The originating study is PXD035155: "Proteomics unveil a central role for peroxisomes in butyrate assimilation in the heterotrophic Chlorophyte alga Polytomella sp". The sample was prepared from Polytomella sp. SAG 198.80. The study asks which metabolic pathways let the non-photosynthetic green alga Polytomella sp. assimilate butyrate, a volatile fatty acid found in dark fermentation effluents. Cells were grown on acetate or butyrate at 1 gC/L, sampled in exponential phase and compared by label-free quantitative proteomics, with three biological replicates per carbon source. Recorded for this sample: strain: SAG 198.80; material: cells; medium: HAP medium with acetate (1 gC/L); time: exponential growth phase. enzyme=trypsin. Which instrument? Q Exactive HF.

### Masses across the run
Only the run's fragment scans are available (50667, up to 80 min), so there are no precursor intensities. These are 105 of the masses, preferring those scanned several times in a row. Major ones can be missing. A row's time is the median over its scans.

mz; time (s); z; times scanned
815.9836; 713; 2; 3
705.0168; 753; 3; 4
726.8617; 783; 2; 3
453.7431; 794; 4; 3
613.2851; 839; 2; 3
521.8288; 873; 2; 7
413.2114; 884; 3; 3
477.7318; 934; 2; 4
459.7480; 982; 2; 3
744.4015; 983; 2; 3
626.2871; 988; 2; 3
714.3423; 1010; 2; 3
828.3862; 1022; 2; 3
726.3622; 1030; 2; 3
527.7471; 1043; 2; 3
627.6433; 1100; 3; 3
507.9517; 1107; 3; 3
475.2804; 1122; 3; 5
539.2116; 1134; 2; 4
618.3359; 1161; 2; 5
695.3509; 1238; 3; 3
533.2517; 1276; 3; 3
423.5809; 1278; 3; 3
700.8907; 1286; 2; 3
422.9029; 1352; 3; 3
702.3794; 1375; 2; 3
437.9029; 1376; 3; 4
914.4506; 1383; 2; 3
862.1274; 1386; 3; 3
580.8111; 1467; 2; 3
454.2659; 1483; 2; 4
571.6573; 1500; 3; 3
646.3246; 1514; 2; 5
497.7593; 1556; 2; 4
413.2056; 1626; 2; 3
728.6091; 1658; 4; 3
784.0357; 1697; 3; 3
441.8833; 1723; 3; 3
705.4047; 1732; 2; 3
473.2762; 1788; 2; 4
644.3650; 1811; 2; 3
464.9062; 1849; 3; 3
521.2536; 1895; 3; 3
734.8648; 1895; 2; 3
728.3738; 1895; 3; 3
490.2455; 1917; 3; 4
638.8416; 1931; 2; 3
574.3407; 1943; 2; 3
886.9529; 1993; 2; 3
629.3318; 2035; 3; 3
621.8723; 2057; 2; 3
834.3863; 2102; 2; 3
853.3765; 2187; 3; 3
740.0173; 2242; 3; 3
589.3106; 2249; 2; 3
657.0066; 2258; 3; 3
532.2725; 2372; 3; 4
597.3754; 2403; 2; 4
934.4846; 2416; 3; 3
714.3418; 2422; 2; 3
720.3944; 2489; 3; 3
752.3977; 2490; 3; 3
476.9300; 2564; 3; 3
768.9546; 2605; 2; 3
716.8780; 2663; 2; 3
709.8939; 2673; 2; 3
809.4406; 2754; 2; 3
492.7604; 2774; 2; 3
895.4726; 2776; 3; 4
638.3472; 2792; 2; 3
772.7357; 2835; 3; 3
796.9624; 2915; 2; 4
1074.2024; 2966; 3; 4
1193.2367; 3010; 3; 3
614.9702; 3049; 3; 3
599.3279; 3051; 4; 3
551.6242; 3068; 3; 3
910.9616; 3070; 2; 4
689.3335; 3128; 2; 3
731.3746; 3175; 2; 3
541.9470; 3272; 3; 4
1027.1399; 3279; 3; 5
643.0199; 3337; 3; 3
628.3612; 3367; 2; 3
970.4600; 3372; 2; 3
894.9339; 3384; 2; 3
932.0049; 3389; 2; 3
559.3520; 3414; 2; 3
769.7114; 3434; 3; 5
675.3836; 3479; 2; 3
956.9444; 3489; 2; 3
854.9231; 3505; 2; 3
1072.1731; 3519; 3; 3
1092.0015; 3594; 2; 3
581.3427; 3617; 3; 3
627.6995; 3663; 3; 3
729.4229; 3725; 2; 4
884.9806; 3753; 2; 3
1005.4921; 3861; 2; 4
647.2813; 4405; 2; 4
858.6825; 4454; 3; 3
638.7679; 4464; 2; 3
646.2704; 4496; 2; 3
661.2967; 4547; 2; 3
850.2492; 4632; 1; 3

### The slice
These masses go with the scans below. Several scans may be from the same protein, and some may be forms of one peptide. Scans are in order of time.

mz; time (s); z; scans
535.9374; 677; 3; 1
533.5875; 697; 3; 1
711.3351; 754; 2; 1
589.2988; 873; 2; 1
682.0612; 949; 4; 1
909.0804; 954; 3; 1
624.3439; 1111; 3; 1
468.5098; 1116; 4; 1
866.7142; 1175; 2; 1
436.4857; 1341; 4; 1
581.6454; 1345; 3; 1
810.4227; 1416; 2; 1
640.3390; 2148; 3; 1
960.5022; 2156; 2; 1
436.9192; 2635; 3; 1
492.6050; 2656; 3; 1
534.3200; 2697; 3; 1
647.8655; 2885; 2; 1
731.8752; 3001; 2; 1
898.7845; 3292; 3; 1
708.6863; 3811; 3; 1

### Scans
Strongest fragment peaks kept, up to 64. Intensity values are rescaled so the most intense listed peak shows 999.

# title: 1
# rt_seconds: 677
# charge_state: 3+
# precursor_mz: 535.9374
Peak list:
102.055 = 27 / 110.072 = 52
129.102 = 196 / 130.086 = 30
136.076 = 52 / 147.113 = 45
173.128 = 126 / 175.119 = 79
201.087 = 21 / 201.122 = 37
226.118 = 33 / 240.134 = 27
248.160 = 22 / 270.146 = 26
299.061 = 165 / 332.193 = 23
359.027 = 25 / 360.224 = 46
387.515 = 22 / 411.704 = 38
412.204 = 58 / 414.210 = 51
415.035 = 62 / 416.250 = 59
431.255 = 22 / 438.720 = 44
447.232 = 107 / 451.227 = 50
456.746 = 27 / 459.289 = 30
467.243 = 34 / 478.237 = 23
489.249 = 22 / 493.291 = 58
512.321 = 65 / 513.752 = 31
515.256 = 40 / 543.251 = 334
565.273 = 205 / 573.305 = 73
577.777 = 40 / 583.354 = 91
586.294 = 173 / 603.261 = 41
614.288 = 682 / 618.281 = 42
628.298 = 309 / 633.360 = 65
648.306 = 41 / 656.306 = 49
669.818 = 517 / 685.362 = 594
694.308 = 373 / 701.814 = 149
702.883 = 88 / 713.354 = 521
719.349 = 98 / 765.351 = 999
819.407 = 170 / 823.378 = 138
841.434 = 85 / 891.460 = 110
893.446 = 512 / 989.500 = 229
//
Ions assigned: [(175.12, "y1+"), (451.23, "y3+"), (226.12, "y3++"), (565.27, "y4+"), (694.31, "y5+"), (765.35, "y6+"), (893.45, "y7+"), (414.21, "b4+"), (543.25, "b5+"), (614.29, "b6+"), (713.35, "b7+"), (456.75, "b9++"), (515.26, "a5+"), (586.29, "a6+"), (685.36, "a7+"), (201.09, "AE internal"), (102.06, "Imm-E")]
Best candidate: GRAEEAVKAENFER
Certainty: very high, 99%
Protein: NAD(P)-binding domain-containing protein (PPAR00522_LOCUS13218, A0A7S0YM91, Polytomella parva)

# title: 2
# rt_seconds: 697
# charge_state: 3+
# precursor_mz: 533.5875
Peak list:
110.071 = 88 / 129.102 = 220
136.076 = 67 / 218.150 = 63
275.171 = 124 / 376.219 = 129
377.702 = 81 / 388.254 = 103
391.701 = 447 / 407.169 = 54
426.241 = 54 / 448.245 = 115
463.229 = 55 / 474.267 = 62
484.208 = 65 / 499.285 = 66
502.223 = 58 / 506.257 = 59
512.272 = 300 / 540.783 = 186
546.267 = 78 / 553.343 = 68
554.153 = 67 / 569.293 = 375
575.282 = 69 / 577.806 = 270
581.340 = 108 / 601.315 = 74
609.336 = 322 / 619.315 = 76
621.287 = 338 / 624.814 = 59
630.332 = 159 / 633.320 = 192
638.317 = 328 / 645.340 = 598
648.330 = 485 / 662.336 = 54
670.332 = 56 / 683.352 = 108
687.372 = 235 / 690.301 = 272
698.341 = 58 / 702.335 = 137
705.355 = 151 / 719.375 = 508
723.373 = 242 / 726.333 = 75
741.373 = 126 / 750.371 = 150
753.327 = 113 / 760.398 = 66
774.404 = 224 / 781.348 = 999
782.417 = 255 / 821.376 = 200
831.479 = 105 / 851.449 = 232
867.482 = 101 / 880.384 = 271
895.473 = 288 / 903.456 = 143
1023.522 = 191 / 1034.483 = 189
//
Ions assigned: [(218.15, "y2+"), (376.22, "y4+"), (648.33, "y7+"), (506.26, "b4+"), (621.29, "b5+"), (880.38, "b7+"), (129.10, "y1-H2O+"), (702.34, "y8-NH3+"), (136.08, "Imm-Y")]
Best candidate: KVDYDC(cam)VANSASAAK
Certainty: high, 90%
Protein: NAD(P)-binding domain-containing protein (PPAR00522_LOCUS13218, A0A7S0YM91, Polytomella parva)

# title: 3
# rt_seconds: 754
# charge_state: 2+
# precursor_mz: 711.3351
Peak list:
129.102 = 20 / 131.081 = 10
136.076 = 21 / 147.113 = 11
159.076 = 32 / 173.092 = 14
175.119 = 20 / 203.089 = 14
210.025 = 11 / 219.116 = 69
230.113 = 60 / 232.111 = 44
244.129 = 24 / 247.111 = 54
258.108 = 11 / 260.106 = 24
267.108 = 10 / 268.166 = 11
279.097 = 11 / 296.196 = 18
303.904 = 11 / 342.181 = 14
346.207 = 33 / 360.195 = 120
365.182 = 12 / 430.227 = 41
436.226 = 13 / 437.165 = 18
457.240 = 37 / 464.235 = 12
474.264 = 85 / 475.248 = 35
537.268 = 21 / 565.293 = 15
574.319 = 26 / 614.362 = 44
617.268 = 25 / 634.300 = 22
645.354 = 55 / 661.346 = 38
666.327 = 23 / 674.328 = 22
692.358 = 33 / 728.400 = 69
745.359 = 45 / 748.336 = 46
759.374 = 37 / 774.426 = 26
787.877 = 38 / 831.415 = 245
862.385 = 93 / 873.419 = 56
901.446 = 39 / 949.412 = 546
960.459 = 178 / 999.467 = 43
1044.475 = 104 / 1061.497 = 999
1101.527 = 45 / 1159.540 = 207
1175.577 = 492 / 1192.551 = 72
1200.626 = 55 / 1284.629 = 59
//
Ions assigned: [(147.11, "y1+"), (346.21, "y4+"), (475.25, "y5+"), (574.32, "y6+"), (645.35, "y7+"), (831.42, "y9+"), (960.46, "y10+"), (1061.50, "y11+"), (1192.55, "y12+"), (159.08, "b2+"), (230.11, "b3+"), (129.10, "y1-H2O+"), (457.24, "y5-H2O+"), (1044.48, "y11-NH3+"), (131.08, "a2+"), (258.11, "GEA internal")]
Best candidate: SAAMTEGEAVEGAAK
Certainty: very high, 99%
Protein: Translation initiation factor 3 C-terminal domain-containing protein (PPAR00522_LOCUS11710, A0A7S0UYI2, Polytomella parva)
Another precursor seems to contribute: M(ox)VIISNNC(cam)PTTR (2+, m/z 711.34): y1+ 175.12, b2+ 247.11, b3+ 360.20, y4+ 474.26, y5+ 634.30, y6+ 748.34, y7+ 862.39, y8+ 949.41, y10+ 1175.58

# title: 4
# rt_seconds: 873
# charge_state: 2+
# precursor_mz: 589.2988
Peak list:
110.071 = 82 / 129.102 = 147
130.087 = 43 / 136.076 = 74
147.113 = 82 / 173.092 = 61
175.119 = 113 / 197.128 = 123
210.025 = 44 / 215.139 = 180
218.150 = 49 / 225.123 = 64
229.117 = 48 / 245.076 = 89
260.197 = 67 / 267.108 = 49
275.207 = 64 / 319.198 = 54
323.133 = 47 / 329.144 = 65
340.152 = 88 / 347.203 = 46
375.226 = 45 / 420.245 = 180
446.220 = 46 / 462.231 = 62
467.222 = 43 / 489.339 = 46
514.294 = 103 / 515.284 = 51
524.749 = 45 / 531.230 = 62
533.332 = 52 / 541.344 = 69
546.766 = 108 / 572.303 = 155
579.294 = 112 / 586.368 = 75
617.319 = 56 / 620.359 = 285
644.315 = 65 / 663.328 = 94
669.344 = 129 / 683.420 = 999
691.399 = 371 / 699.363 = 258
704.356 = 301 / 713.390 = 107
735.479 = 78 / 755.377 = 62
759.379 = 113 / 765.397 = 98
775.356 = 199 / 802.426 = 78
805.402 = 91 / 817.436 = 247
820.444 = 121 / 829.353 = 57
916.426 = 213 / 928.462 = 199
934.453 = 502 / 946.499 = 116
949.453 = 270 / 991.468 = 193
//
Ions assigned: [(147.11, "y1+"), (218.15, "y2+"), (319.20, "y3+"), (420.25, "y4+"), (533.33, "y5+"), (620.36, "y6+"), (691.40, "y7+"), (820.44, "y8+"), (129.10, "y1-H2O+"), (130.09, "y1-NH3+"), (802.43, "y8-H2O+"), (225.12, "b2-H2O+"), (340.15, "b3-H2O+"), (215.14, "a2+")]
Best candidate: ELDEASITTAK
Certainty: very high, 99%
Protein: Uncharacterized protein (PPAR00522_LOCUS12532, A0A7S0V447, Polytomella parva)

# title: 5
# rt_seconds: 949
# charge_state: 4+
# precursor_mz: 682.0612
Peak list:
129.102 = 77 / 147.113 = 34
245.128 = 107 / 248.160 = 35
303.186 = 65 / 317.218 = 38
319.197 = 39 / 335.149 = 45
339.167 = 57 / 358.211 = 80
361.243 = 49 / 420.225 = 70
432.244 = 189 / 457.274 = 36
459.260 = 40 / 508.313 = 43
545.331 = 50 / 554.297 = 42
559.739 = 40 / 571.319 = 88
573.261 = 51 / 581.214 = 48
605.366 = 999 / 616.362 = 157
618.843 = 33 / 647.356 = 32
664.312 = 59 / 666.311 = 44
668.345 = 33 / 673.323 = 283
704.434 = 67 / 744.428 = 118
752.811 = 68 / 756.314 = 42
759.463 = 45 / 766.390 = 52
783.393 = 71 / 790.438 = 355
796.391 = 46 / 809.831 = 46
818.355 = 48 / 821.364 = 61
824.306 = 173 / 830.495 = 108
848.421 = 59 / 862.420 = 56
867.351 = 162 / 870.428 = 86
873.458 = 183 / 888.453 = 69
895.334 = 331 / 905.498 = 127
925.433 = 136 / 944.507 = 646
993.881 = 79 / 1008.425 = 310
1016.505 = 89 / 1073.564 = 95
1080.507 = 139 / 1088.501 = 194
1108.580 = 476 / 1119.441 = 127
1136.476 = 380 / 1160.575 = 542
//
Ions assigned: [(147.11, "y1+"), (248.16, "y2+"), (361.24, "y3+"), (508.31, "y4+"), (605.37, "y5+"), (303.19, "y5++"), (704.43, "y6+"), (905.50, "y8+"), (129.10, "b2++"), (457.27, "b4+"), (571.32, "b5+"), (783.39, "b7+"), (870.43, "b8+"), (573.26, "b10++"), (752.81, "b13++"), (809.83, "b14++"), (867.35, "b15++"), (358.21, "PFI internal"), (459.26, "PFIT internal")]
Best candidate: KKAENPDSM(ox)QEDDNDSNSVPFITK
Certainty: very high, 99%
Protein: Cell division cycle protein 48 (PPAR00522_LOCUS7391, A0A6U0V8L6, Polytomella parva)

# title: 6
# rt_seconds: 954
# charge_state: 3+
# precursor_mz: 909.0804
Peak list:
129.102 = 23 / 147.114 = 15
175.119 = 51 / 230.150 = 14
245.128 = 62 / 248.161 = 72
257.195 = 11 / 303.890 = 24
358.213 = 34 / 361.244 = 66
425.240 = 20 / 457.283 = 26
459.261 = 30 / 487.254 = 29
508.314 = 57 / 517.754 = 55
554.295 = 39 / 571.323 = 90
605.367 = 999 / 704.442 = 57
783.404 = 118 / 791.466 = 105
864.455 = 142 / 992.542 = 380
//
The same neutral mass as scan 5, in a different charge state and at about the same time. Recurring here: that scan's b5+, b7+, y1+, y2+, y3+, y4+, y5+ and y6+.
Ions assigned: [(147.11, "y1+"), (248.16, "y2+"), (361.24, "y3+"), (508.31, "y4+"), (605.37, "y5+"), (704.44, "y6+"), (791.47, "y7+"), (992.54, "y9+"), (554.30, "y10++"), (257.20, "b2+"), (129.10, "b2++"), (457.28, "b4+"), (571.32, "b5+"), (783.40, "b7+"), (230.15, "y2-H2O+"), (245.13, "PF internal"), (358.21, "PFI internal"), (459.26, "PFIT internal")]
Best candidate: KKAENPDSM(ox)QEDDNDSNSVPFITK
Certainty: very high, 99%
Protein: Cell division cycle protein 48 (PPAR00522_LOCUS7391, A0A6U0V8L6, Polytomella parva)

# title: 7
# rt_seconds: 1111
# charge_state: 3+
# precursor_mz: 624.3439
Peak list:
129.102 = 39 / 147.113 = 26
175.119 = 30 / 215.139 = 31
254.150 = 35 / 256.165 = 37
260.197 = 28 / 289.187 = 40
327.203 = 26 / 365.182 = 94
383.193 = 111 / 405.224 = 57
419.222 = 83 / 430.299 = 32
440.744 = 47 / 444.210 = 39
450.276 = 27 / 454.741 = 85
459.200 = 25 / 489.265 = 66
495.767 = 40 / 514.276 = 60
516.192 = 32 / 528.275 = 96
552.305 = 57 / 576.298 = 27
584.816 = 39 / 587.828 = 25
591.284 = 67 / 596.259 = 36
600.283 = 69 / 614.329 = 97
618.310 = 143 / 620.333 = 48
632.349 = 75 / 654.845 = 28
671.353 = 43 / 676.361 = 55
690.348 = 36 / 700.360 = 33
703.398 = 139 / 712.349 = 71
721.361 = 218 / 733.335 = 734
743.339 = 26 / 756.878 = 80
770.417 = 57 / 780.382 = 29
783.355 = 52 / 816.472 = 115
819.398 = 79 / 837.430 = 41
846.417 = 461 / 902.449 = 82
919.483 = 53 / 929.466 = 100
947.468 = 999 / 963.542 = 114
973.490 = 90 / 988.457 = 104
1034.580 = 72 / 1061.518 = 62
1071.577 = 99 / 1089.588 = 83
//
Ions assigned: [(147.11, "y1+"), (260.20, "y2+"), (430.30, "y4+"), (703.40, "y7+"), (816.47, "y8+"), (963.54, "y9+"), (1034.58, "y10+"), (450.28, "b4+"), (837.43, "b7+"), (419.22, "b7++"), (454.74, "b8++"), (528.28, "b9++"), (584.82, "b10++"), (620.33, "b11++"), (721.36, "b13++"), (756.88, "b14++"), (129.10, "y1-H2O+"), (576.30, "b10-NH3++"), (654.85, "b12-H2O++"), (712.35, "b13-H2O++"), (459.20, "AHSY internal")]
Best candidate: KLAHSYHAFLASDAVIK
Certainty: very high, 99%
Protein: Ribosomal protein (PPAR00522_LOCUS2490, A0A7S0ULK5, Polytomella parva)

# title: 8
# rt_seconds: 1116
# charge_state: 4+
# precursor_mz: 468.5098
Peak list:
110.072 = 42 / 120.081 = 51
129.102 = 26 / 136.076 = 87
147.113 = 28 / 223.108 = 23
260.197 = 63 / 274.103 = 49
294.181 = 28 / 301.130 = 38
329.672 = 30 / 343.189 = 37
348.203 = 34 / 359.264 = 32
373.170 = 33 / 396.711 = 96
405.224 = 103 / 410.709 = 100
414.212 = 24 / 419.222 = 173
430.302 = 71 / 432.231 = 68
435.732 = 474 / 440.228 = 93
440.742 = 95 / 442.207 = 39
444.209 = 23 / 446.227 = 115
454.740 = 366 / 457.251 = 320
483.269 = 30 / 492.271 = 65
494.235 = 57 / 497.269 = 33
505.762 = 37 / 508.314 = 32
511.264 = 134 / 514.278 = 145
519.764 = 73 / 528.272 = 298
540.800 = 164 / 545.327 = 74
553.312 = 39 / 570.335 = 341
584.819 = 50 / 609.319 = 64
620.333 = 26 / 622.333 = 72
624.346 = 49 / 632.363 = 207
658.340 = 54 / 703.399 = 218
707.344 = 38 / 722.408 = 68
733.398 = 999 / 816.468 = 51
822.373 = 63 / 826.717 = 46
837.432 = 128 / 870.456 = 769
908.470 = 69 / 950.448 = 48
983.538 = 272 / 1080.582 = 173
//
The same neutral mass as scan 7, in a different charge state and at about the same time. Recurring here: scan 7's b8++, b9++, b10++, b11++, y1+, y2+, y4+ and y7+.
Ions assigned: [(147.11, "y1+"), (260.20, "y2+"), (359.26, "y3+"), (430.30, "y4+"), (545.33, "y5+"), (632.36, "y6+"), (703.40, "y7+"), (837.43, "b7+"), (419.22, "b7++"), (908.47, "b8+"), (454.74, "b8++"), (528.27, "b9++"), (584.82, "b10++"), (620.33, "b11++"), (129.10, "y1-H2O+"), (410.71, "b7-NH3++"), (446.23, "b8-NH3++"), (519.76, "b9-NH3++"), (624.35, "p+++"), (274.10, "ASD internal"), (373.17, "SDAV internal"), (110.07, "Imm-H"), (120.08, "Imm-F"), (136.08, "Imm-Y")]
Best candidate: KLAHSYHAFLASDAVIK
Certainty: very high, 99%
Protein: Ribosomal protein (PPAR00522_LOCUS2490, A0A7S0ULK5, Polytomella parva)

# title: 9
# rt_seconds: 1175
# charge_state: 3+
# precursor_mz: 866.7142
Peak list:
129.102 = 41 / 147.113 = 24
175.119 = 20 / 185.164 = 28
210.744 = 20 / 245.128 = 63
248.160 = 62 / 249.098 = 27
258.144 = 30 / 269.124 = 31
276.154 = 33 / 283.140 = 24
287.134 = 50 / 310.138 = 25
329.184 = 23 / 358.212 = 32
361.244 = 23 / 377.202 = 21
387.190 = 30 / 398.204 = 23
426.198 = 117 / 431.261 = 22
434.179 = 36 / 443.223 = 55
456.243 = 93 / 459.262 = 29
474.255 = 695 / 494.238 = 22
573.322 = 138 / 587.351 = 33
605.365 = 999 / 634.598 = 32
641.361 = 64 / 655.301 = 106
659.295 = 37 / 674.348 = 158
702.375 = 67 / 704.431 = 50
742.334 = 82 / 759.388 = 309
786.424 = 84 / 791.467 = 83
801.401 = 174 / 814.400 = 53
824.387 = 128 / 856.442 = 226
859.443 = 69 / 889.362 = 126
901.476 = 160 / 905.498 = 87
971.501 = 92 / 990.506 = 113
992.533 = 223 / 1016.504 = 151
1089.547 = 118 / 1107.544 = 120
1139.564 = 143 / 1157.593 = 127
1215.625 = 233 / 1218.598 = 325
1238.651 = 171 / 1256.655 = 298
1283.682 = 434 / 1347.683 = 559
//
Ions assigned: [(147.11, "y1+"), (248.16, "y2+"), (361.24, "y3+"), (605.37, "y5+"), (704.43, "y6+"), (791.47, "y7+"), (905.50, "y8+"), (992.53, "y9+"), (329.18, "b3+"), (443.22, "b4+"), (655.30, "b6+"), (742.33, "b7+"), (889.36, "b8+"), (129.10, "y1-H2O+"), (587.35, "y5-H2O+"), (1089.55, "y10-H2O+"), (426.20, "b4-NH3+"), (358.21, "PFI internal"), (398.20, "NSVP internal"), (459.26, "PFIT internal")]
Best candidate: KAENPDSM(ox)QEDDNDSNSVPFITK selected as M+1
Certainty: high, 90%
Alternative assignments: KAENPDSM(ox)QEDDN(deam)DSNSVPFITK - very low, 5%
The 1 Da shift has two readings: isotope or deamidation.
Protein: Cell division cycle protein 48 (PPAR00522_LOCUS7391, A0A6U0V8L6, Polytomella parva)

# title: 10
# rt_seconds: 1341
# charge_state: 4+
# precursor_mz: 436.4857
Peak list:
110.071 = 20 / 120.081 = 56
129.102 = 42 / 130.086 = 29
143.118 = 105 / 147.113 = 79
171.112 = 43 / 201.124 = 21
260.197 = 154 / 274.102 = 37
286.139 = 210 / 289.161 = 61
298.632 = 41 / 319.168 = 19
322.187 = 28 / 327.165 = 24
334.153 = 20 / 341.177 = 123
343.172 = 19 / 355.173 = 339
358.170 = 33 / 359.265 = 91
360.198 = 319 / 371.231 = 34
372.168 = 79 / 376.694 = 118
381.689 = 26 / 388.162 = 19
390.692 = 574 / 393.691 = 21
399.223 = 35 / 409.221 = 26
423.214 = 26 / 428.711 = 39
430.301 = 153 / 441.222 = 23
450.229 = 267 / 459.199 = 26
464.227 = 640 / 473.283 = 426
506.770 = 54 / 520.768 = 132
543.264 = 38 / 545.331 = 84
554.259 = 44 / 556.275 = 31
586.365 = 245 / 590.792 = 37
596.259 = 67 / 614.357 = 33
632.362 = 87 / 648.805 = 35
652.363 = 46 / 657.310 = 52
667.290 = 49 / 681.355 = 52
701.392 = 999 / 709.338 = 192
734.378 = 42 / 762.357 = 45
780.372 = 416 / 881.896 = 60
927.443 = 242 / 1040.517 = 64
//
Relative to scan 7, this peptide measures about 128.10 Da lighter. Shared peaks include scan 7's y1+, y2+ and y4+. Moved by the same mass, divided by the ion's charge: scan 7's b4+ to 322.19 (b3+ here), b7+ to 709.34 (b6+ here), b7++ to 355.17 (b6++ here), b8++ to 390.69 (b7++ here), b9++ to 464.23 (b8++ here).
Ions assigned: [(147.11, "y1+"), (260.20, "y2+"), (359.27, "y3+"), (430.30, "y4+"), (545.33, "y5+"), (632.36, "y6+"), (322.19, "b3+"), (409.22, "b4+"), (709.34, "b6+"), (355.17, "b6++"), (780.37, "b7+"), (390.69, "b7++"), (927.44, "b8+"), (464.23, "b8++"), (1040.52, "b9+"), (520.77, "b9++"), (657.31, "b12++"), (129.10, "y1-H2O+"), (130.09, "y1-NH3+"), (614.36, "y6-H2O+"), (762.36, "b7-H2O+"), (381.69, "b7-H2O++"), (590.79, "b11-H2O++"), (143.12, "AV-CO internal"), (171.11, "AV internal"), (274.10, "ASD internal"), (286.14, "DAV internal"), (372.17, "YHA internal"), (388.16, "HSY internal"), (399.22, "DAVI internal"), (459.20, "AHSY internal"), (110.07, "Imm-H"), (120.08, "Imm-F")]
Best candidate: LAHSYHAFLASDAVIK
Certainty: very high, 99%
Protein: Ribosomal protein (PPAR00522_LOCUS2490, A0A7S0ULK5, Polytomella parva)

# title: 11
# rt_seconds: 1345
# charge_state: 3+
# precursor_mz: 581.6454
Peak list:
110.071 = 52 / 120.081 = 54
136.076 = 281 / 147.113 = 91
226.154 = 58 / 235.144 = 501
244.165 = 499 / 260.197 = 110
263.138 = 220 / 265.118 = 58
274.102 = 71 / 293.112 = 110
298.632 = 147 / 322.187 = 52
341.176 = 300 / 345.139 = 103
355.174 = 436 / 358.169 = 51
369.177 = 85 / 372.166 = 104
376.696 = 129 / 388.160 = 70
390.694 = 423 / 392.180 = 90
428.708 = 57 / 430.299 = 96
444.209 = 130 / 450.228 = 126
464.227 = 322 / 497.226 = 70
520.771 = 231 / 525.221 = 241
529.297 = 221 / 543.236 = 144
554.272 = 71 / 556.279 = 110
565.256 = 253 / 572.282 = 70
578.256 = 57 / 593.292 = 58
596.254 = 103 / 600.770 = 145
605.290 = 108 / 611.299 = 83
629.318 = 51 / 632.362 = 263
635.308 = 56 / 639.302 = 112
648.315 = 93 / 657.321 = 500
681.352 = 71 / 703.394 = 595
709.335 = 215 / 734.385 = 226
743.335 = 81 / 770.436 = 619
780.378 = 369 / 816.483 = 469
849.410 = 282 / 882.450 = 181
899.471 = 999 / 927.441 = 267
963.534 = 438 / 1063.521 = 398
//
The same neutral mass as scan 10, in a different charge state and at about the same time. Recurring here: scan 10's b8+, b8++, b9++, b12++, y1+, y2+, y4+ and y6+.
Ions assigned: [(147.11, "y1+"), (260.20, "y2+"), (430.30, "y4+"), (632.36, "y6+"), (703.39, "y7+"), (816.48, "y8+"), (322.19, "b3+"), (572.28, "b5+"), (709.34, "b6+"), (355.17, "b6++"), (780.38, "b7+"), (390.69, "b7++"), (927.44, "b8+"), (464.23, "b8++"), (520.77, "b9++"), (556.28, "b10++"), (657.32, "b12++"), (554.27, "b5-H2O+"), (648.32, "b12-H2O++"), (274.10, "ASD internal"), (345.14, "ASDA internal"), (372.17, "YHA internal"), (388.16, "HSY internal"), (525.22, "HSYH internal"), (110.07, "Imm-H"), (120.08, "Imm-F"), (136.08, "Imm-Y")]
Best candidate: LAHSYHAFLASDAVIK
Certainty: very high, 99%
Protein: Ribosomal protein (PPAR00522_LOCUS2490, A0A7S0ULK5, Polytomella parva)

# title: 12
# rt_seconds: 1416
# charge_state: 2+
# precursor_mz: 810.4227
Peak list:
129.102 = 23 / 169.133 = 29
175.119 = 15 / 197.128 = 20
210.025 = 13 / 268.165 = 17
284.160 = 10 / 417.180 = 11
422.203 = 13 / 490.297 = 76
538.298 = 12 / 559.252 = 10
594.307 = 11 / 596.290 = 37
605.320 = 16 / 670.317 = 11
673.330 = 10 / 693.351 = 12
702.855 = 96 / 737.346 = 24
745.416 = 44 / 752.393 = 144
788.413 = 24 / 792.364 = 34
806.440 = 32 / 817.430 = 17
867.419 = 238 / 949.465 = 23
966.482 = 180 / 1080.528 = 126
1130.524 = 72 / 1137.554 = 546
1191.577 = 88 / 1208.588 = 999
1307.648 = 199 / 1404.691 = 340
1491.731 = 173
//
Ions assigned: [(175.12, "y1+"), (490.30, "y4+"), (605.32, "y5+"), (752.39, "y6+"), (867.42, "y7+"), (966.48, "y8+"), (1080.53, "y9+"), (1137.55, "y10+"), (1208.59, "y11+"), (1307.65, "y12+"), (1404.69, "y13+"), (702.86, "y13++"), (1491.73, "y14+"), (949.47, "y8-NH3+"), (1191.58, "y11-NH3+"), (596.29, "y11-NH3++"), (169.13, "PV-CO internal"), (197.13, "PV internal"), (268.17, "PVA internal"), (284.16, "SPV internal"), (538.30, "PVAGNV internal")]
Best candidate: KSPVAGNVDFDTLTR
Certainty: very high, 99%
Protein: Cell division cycle protein 48 (PPAR00522_LOCUS7391, A0A6U0V8L6, Polytomella parva)

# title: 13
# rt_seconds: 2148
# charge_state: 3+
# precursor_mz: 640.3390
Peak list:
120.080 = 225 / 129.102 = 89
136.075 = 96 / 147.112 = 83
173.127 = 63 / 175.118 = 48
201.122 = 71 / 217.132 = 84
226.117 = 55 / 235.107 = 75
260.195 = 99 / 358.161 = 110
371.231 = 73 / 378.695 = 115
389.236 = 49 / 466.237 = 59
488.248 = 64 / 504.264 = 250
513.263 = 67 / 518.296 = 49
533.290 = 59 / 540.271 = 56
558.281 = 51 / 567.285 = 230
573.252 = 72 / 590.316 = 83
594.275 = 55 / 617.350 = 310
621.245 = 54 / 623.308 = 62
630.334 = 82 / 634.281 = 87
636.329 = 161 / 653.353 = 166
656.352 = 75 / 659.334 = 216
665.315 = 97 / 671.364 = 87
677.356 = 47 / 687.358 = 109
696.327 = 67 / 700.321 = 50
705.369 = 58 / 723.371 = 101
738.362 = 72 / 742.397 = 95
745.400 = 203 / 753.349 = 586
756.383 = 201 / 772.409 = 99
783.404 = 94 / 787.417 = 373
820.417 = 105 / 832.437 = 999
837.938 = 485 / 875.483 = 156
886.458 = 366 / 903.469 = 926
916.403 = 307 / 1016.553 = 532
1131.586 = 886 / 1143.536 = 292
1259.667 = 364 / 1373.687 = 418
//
Ions assigned: [(147.11, "y1+"), (260.20, "y2+"), (389.24, "y3+"), (504.26, "y4+"), (617.35, "y5+"), (745.40, "y6+"), (832.44, "y7+"), (1131.59, "y10+"), (1259.67, "y11+"), (630.33, "y11++"), (687.36, "y12++"), (787.42, "y14++"), (837.94, "y15++"), (886.46, "y16++"), (903.47, "b8+"), (1016.55, "b9+"), (129.10, "y1-H2O+"), (371.23, "y3-H2O+"), (217.13, "a2+"), (173.13, "SI-CO internal"), (201.12, "SI internal"), (513.26, "PTSIN internal"), (120.08, "Imm-F")]
Best candidate: FPTSINKDLASQIDEIK
Certainty: very high, 99%
Protein: Ribosomal protein (PPAR00522_LOCUS2490, A0A7S0ULK5, Polytomella parva)

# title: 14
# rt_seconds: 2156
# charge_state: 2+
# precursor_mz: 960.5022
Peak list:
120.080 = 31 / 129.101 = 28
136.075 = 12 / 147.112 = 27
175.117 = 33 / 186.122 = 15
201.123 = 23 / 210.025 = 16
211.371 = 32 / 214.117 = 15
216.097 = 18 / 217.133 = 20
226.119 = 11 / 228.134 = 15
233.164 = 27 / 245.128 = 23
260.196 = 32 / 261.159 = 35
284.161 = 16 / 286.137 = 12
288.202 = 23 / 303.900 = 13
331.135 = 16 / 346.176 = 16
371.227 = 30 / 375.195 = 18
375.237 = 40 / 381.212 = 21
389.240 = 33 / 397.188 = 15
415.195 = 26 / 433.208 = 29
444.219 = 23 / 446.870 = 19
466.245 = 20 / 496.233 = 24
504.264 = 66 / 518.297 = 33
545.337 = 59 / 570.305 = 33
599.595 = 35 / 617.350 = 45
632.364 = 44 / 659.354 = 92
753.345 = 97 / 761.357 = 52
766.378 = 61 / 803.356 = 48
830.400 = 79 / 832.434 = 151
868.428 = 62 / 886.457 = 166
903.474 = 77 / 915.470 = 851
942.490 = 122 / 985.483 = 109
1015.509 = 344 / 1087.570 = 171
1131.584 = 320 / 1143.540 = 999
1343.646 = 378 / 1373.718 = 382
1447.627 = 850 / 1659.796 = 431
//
Ions assigned: [(147.11, "y1+"), (260.20, "y2+"), (389.24, "y3+"), (504.26, "y4+"), (617.35, "y5+"), (832.43, "y7+"), (1131.58, "y10+"), (1373.72, "y12+"), (245.13, "b2+"), (346.18, "b3+"), (433.21, "b4+"), (1087.57, "b10+"), (1659.80, "b15+"), (830.40, "b15++"), (129.10, "y1-H2O+"), (371.23, "y3-H2O+"), (886.46, "y8-NH3+"), (415.20, "b4-H2O+"), (217.13, "a2+"), (286.14, "PTS internal"), (120.08, "Imm-F")]
Best candidate: FPTSINKDLASQIDEIK selected as M+1
Certainty: very high, 99%
Protein: Ribosomal protein (PPAR00522_LOCUS2490, A0A7S0ULK5, Polytomella parva)

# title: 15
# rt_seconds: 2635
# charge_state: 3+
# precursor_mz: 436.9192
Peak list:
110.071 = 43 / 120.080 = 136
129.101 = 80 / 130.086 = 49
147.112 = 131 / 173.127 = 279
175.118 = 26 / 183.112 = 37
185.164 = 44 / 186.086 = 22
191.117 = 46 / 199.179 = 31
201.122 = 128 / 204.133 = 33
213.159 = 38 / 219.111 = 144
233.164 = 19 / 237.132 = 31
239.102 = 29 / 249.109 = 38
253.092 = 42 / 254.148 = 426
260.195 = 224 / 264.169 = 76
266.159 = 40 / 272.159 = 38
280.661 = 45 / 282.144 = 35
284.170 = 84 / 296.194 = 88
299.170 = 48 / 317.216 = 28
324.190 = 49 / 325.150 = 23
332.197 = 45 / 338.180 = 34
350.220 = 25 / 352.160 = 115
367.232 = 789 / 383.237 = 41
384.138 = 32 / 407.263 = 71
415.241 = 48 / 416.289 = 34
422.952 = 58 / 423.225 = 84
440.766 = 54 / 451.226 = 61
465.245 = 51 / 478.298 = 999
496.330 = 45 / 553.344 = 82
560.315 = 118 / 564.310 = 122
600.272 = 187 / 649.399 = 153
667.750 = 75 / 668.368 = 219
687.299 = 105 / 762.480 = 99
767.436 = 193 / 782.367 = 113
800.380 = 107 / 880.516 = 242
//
Ions assigned: [(147.11, "y1+"), (204.13, "y2+"), (317.22, "y3+"), (416.29, "y4+"), (553.34, "y5+"), (668.37, "y6+"), (767.44, "y7+"), (880.52, "y8+"), (440.77, "y8++"), (201.12, "b2+"), (129.10, "y1-H2O+"), (130.09, "y1-NH3+"), (183.11, "b2-H2O+"), (173.13, "a2+"), (350.22, "HVL internal"), (352.16, "VDH internal"), (451.23, "VDHV internal"), (465.25, "LVDH internal"), (110.07, "Imm-H")]
Best candidate: SLEVLVDHVLGK
Certainty: very high, 99%
Protein: Uncharacterized protein (PPAR00522_LOCUS12532, A0A7S0V447, Polytomella parva)

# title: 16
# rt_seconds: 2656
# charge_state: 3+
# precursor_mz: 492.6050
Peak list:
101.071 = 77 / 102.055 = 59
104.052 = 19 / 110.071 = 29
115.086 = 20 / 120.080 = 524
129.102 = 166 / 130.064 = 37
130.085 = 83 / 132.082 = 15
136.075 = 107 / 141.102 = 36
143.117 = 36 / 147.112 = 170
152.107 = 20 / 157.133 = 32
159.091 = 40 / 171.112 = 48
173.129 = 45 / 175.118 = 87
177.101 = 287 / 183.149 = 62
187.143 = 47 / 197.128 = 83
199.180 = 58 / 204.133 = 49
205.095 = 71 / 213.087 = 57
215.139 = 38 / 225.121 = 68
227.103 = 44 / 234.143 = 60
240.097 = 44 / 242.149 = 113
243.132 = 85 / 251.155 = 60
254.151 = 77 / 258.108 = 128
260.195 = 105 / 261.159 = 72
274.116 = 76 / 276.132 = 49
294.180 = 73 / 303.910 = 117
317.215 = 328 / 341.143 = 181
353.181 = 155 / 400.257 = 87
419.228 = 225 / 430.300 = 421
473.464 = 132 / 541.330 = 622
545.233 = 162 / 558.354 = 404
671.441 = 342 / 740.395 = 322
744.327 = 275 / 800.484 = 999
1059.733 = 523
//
Ions assigned: [(147.11, "y1+"), (260.20, "y2+"), (317.22, "y3+"), (430.30, "y4+"), (558.35, "y5+"), (671.44, "y6+"), (800.48, "y7+"), (205.10, "b2+"), (129.10, "y1-H2O+"), (130.09, "y1-NH3+"), (541.33, "y5-NH3+"), (545.23, "b5-H2O+"), (177.10, "a2+"), (143.12, "IG-CO internal"), (171.11, "IG internal"), (187.14, "TI-CO internal"), (197.13, "TI-H2O internal"), (215.14, "TI internal"), (225.12, "IE-H2O internal"), (240.10, "QE-H2O internal"), (242.15, "LQ internal"), (243.13, "IE internal"), (258.11, "QE internal"), (276.13, "FQ internal"), (101.07, "Imm-Q"), (102.06, "Imm-E"), (120.08, "Imm-F")]
Best candidate: GFQETIELQIGLK
Certainty: very high, 99%
Protein: Ribosomal protein (PPAR00522_LOCUS2490, A0A7S0ULK5, Polytomella parva)

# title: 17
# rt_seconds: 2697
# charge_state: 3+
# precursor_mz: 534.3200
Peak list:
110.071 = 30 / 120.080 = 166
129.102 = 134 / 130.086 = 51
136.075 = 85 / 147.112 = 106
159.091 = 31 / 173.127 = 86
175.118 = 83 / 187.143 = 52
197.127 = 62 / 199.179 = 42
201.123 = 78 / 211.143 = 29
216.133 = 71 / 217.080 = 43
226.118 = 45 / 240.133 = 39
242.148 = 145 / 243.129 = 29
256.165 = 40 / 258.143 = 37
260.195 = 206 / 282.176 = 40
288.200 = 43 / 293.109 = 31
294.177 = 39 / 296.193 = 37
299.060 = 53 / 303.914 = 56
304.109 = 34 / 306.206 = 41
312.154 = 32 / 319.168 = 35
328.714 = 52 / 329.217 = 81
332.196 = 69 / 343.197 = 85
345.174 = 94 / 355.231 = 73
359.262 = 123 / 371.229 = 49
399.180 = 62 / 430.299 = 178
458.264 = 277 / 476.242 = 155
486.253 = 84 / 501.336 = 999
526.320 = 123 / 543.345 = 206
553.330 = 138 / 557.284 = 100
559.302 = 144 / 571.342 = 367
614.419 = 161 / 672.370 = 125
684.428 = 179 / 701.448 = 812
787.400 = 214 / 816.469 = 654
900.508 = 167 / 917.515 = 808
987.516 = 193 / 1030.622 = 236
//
Ions assigned: [(147.11, "y1+"), (260.20, "y2+"), (359.26, "y3+"), (430.30, "y4+"), (501.34, "y5+"), (614.42, "y6+"), (701.45, "y7+"), (816.47, "y8+"), (917.52, "y9+"), (1030.62, "y10+"), (201.12, "b2+"), (329.22, "b3+"), (458.26, "b4+"), (571.34, "b5+"), (684.43, "b6+"), (900.51, "b8+"), (987.52, "b9+"), (129.10, "y1-H2O+"), (130.09, "y1-NH3+"), (553.33, "b5-H2O+"), (173.13, "a2+"), (543.35, "a5+"), (216.13, "SK internal"), (217.08, "TD internal"), (240.13, "KE-H2O internal"), (242.15, "AAV internal"), (256.17, "IAA internal"), (258.14, "KE internal"), (304.11, "TDS internal"), (343.20, "SIAA internal"), (345.17, "SKE internal"), (355.23, "IAAV internal"), (371.23, "KEI internal")]
Best candidate: ISKEILTDSIAAVLK
Certainty: very high, 99%
Protein: Ribosomal protein (PPAR00522_LOCUS2490, A0A7S0ULK5, Polytomella parva)

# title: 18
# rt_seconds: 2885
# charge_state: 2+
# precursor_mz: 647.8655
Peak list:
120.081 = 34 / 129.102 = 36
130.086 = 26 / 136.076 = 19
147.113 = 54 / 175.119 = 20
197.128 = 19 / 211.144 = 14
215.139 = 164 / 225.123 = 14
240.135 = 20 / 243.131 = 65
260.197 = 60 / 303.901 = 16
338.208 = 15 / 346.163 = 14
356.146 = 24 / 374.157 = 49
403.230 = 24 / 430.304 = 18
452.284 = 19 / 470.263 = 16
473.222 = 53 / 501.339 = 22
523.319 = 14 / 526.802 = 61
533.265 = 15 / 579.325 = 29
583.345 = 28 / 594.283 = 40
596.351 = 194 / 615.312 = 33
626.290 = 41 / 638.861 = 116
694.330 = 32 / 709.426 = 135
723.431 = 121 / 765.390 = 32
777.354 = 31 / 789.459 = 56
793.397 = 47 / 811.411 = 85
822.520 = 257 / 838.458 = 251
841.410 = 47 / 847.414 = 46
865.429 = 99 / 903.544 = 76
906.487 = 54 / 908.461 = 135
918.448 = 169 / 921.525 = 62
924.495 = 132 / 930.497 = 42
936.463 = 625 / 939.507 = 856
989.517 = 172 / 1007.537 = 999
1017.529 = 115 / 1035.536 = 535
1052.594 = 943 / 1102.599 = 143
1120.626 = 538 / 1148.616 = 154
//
Against scan 17, this peptide measures about 306.22 Da lighter. The peaks in common include that scan's y1+, y2+, y4+ and y5+. Moved by the same mass: that scan's b8+ to 594.28 (b5+ here).
Ions assigned: [(147.11, "y1+"), (260.20, "y2+"), (430.30, "y4+"), (501.34, "y5+"), (838.46, "y8+"), (939.51, "y9+"), (470.26, "y9++"), (1052.59, "y10+"), (526.80, "y10++"), (583.35, "y11++"), (243.13, "b2+"), (594.28, "b5+"), (865.43, "b8+"), (936.46, "b9+"), (1035.54, "b10+"), (1148.62, "b11+"), (129.10, "y1-H2O+"), (130.09, "y1-NH3+"), (225.12, "b2-H2O+"), (338.21, "b3-H2O+"), (847.41, "b8-H2O+"), (918.45, "b9-H2O+"), (1017.53, "b10-H2O+"), (215.14, "a2+"), (1007.54, "a10+"), (1120.63, "a11+"), (638.86, "p-H2O++")]
Best candidate: EILTDSIAAVLK with a sodium ion in place of a proton (+21.982 Da); the site is not settled
Certainty: high, 90%
Protein: Ribosomal protein (PPAR00522_LOCUS2490, A0A7S0ULK5, Polytomella parva)

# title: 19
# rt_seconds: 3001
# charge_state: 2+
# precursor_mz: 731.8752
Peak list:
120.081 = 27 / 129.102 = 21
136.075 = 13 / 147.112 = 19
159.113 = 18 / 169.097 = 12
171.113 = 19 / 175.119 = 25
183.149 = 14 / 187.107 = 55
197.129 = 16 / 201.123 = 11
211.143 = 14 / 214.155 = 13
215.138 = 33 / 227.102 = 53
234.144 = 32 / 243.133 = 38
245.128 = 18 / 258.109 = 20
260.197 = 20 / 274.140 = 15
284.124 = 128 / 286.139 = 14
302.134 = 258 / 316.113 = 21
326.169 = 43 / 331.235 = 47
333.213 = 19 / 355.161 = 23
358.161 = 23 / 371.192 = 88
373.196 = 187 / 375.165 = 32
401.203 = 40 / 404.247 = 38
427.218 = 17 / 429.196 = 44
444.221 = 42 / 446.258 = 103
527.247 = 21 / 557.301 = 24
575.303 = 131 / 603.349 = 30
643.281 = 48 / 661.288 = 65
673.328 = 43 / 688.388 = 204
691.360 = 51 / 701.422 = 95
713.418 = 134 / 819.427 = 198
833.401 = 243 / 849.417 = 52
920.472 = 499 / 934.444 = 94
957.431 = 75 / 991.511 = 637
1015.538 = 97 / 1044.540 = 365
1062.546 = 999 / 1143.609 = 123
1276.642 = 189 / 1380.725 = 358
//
Ions assigned: [(147.11, "y1+"), (260.20, "y2+"), (331.24, "y3+"), (446.26, "y4+"), (575.30, "y5+"), (688.39, "y6+"), (819.43, "y7+"), (920.47, "y8+"), (991.51, "y9+"), (1062.55, "y10+"), (1276.64, "y12+"), (187.11, "b2+"), (302.13, "b3+"), (401.20, "b4+"), (129.10, "y1-H2O+"), (1044.54, "y10-H2O+"), (1143.61, "y11-H2O+"), (673.33, "y13-H2O++"), (169.10, "b2-H2O+"), (284.12, "b3-H2O+"), (159.11, "a2+"), (274.14, "a3+"), (171.11, "VA internal"), (215.14, "IE-CO internal"), (243.13, "IE internal"), (286.14, "DVA internal"), (316.11, "EDA internal"), (358.16, "IED internal"), (429.20, "IEDA internal")]
Best candidate: VSDVAATMIEDALK
Certainty: very high, 99%
Protein: NAD(P)-binding domain-containing protein (PPAR00522_LOCUS13218, A0A7S0YM91, Polytomella parva)

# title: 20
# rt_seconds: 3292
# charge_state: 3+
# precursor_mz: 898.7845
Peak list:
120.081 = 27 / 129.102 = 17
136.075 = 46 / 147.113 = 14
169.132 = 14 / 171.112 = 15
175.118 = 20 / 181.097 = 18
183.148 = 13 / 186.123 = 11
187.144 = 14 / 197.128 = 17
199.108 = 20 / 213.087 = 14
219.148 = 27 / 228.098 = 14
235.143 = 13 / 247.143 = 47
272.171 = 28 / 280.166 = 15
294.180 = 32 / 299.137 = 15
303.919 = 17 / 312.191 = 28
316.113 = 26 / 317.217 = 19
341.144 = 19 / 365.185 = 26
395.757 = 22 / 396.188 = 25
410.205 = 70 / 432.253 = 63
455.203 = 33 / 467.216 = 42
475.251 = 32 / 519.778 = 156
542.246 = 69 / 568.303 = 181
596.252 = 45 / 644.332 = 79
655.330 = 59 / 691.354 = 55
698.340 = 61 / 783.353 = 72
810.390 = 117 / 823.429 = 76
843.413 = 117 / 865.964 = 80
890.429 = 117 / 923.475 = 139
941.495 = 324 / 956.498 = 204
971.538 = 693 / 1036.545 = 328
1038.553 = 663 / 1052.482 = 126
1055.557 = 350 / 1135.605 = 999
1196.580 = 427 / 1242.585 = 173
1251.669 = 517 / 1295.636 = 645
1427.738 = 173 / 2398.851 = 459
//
Ions assigned: [(175.12, "y1+"), (432.25, "y4+"), (644.33, "y6+"), (941.50, "y9+"), (1038.55, "y10+"), (519.78, "y10++"), (1135.61, "y11+"), (568.30, "y11++"), (247.14, "b2+"), (410.21, "b3+"), (219.15, "a2+"), (120.08, "Imm-F"), (136.08, "Imm-Y")]
Best candidate: FVYVPDLEGYYVNPPPSLPDSLGR
Certainty: high, 90%
Protein: Uncharacterized protein (PPAR00522_LOCUS12532, A0A7S0V447, Polytomella parva)

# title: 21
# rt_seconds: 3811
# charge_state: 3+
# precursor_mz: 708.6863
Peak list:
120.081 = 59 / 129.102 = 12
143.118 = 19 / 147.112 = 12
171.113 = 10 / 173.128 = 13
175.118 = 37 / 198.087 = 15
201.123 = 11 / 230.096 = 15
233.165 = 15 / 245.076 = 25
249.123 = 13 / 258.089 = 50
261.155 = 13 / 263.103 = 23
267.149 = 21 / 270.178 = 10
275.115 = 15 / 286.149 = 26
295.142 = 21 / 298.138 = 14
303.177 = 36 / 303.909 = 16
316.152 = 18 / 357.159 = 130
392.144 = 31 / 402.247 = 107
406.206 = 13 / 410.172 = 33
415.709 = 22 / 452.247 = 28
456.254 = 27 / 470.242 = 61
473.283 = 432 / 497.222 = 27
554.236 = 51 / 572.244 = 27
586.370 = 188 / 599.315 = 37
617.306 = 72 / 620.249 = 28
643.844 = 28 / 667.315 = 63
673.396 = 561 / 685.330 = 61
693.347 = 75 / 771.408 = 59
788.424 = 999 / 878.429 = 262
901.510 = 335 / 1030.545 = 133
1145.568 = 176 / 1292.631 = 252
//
Ions assigned: [(175.12, "y1+"), (303.18, "y2+"), (402.25, "y3+"), (473.28, "y4+"), (586.37, "y5+"), (673.40, "y6+"), (788.42, "y7+"), (901.51, "y8+"), (1030.55, "y9+"), (1145.57, "y10+"), (1292.63, "y11+"), (572.24, "b6+"), (685.33, "b7+"), (286.15, "y2-NH3+"), (456.25, "y4-NH3+"), (771.41, "y7-NH3+"), (198.09, "b3-H2O+"), (295.14, "b4-H2O+"), (554.24, "b6-H2O+"), (667.32, "b7-H2O+"), (143.12, "AV-CO internal"), (171.11, "AV internal"), (173.13, "SI-CO internal"), (201.12, "SI internal"), (230.10, "PC(cam)-CO internal"), (245.08, "DE internal"), (258.09, "PC(cam) internal"), (263.10, "FD internal"), (298.14, "LDS-H2O internal"), (316.15, "LDS internal"), (357.16, "PC(cam)V internal"), (392.14, "FDE internal"), (410.17, "FFD internal"), (470.24, "PC(cam)VL internal"), (617.31, "PC(cam)VLF internal"), (120.08, "Imm-F")]
Best candidate: GSAPC(cam)VLFFDELDSIAVQR
Certainty: very high, 99%
Protein: Cell division cycle protein 48 (PPAR00522_LOCUS7391, A0A6U0V8L6, Polytomella parva)

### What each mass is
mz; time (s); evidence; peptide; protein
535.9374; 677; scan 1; GRAEEAVKAENFER; NAD(P)-binding domain-containing protein (A0A7S0YM91)
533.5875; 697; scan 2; KVDYDC(cam)VANSASAAK; NAD(P)-binding domain-containing protein (A0A7S0YM91)
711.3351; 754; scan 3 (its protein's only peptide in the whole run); SAAMTEGEAVEGAAK; Translation initiation factor 3 C-terminal domain-containing protein (A0A7S0UYI2) (rests on one peptide)
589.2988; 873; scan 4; ELDEASITTAK; Uncharacterized protein (A0A7S0V447)
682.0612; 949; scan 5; KKAENPDSM(ox)QEDDNDSNSVPFITK; Cell division cycle protein 48 (A0A6U0V8L6)
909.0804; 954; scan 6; KKAENPDSM(ox)QEDDNDSNSVPFITK; Cell division cycle protein 48 (A0A6U0V8L6)
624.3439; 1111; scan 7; KLAHSYHAFLASDAVIK; Ribosomal protein (A0A7S0ULK5)
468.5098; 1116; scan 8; KLAHSYHAFLASDAVIK; Ribosomal protein (A0A7S0ULK5)
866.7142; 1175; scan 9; KAENPDSM(ox)QEDDNDSNSVPFITK selected as M+1; Cell division cycle protein 48 (A0A6U0V8L6)
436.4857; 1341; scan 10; LAHSYHAFLASDAVIK; Ribosomal protein (A0A7S0ULK5)
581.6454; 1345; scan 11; LAHSYHAFLASDAVIK; Ribosomal protein (A0A7S0ULK5)
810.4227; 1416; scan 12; KSPVAGNVDFDTLTR; Cell division cycle protein 48 (A0A6U0V8L6)
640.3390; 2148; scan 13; FPTSINKDLASQIDEIK; Ribosomal protein (A0A7S0ULK5)
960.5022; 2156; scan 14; FPTSINKDLASQIDEIK selected as M+1; Ribosomal protein (A0A7S0ULK5)
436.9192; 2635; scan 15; SLEVLVDHVLGK; Uncharacterized protein (A0A7S0V447)
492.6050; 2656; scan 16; GFQETIELQIGLK; Ribosomal protein (A0A7S0ULK5)
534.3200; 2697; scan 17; ISKEILTDSIAAVLK; Ribosomal protein (A0A7S0ULK5)
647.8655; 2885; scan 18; EILTDSIAAVLK, carrying a sodium ion in place of a proton (+21.982 Da) at an undetermined site; Ribosomal protein (A0A7S0ULK5)
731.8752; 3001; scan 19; VSDVAATMIEDALK; NAD(P)-binding domain-containing protein (A0A7S0YM91)
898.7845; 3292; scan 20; FVYVPDLEGYYVNPPPSLPDSLGR; Uncharacterized protein (A0A7S0V447)
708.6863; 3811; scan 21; GSAPC(cam)VLFFDELDSIAVQR; Cell division cycle protein 48 (A0A6U0V8L6)

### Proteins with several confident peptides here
- Scans 1, 2 and 19: 3 peptides of NAD(P)-binding domain-containing protein (PPAR00522_LOCUS13218, A0A7S0YM91, Polytomella parva). These scans cover residues 93-107, 144-157 and 191-204 of its 229 residues.
- Scans 4, 15 and 20: 3 peptides of Uncharacterized protein (PPAR00522_LOCUS12532, A0A7S0V447, Polytomella parva). These scans cover residues 25-48, 108-119 and 199-209 of its 297 residues.
- Scans 5, 6, 9, 12 and 21: 4 peptides of Cell division cycle protein 48 (PPAR00522_LOCUS7391, A0A6U0V8L6, Polytomella parva). These scans cover residues 570-588, 665-679 and 714-737 of its 827 residues.
- Scans 7, 8, 10, 11, 13, 14, 16, 17 and 18: 6 peptides of Ribosomal protein (PPAR00522_LOCUS2490, A0A7S0ULK5, Polytomella parva). These scans cover residues 4-18, 26-38, 101-117 and 133-149 of its 214 residues.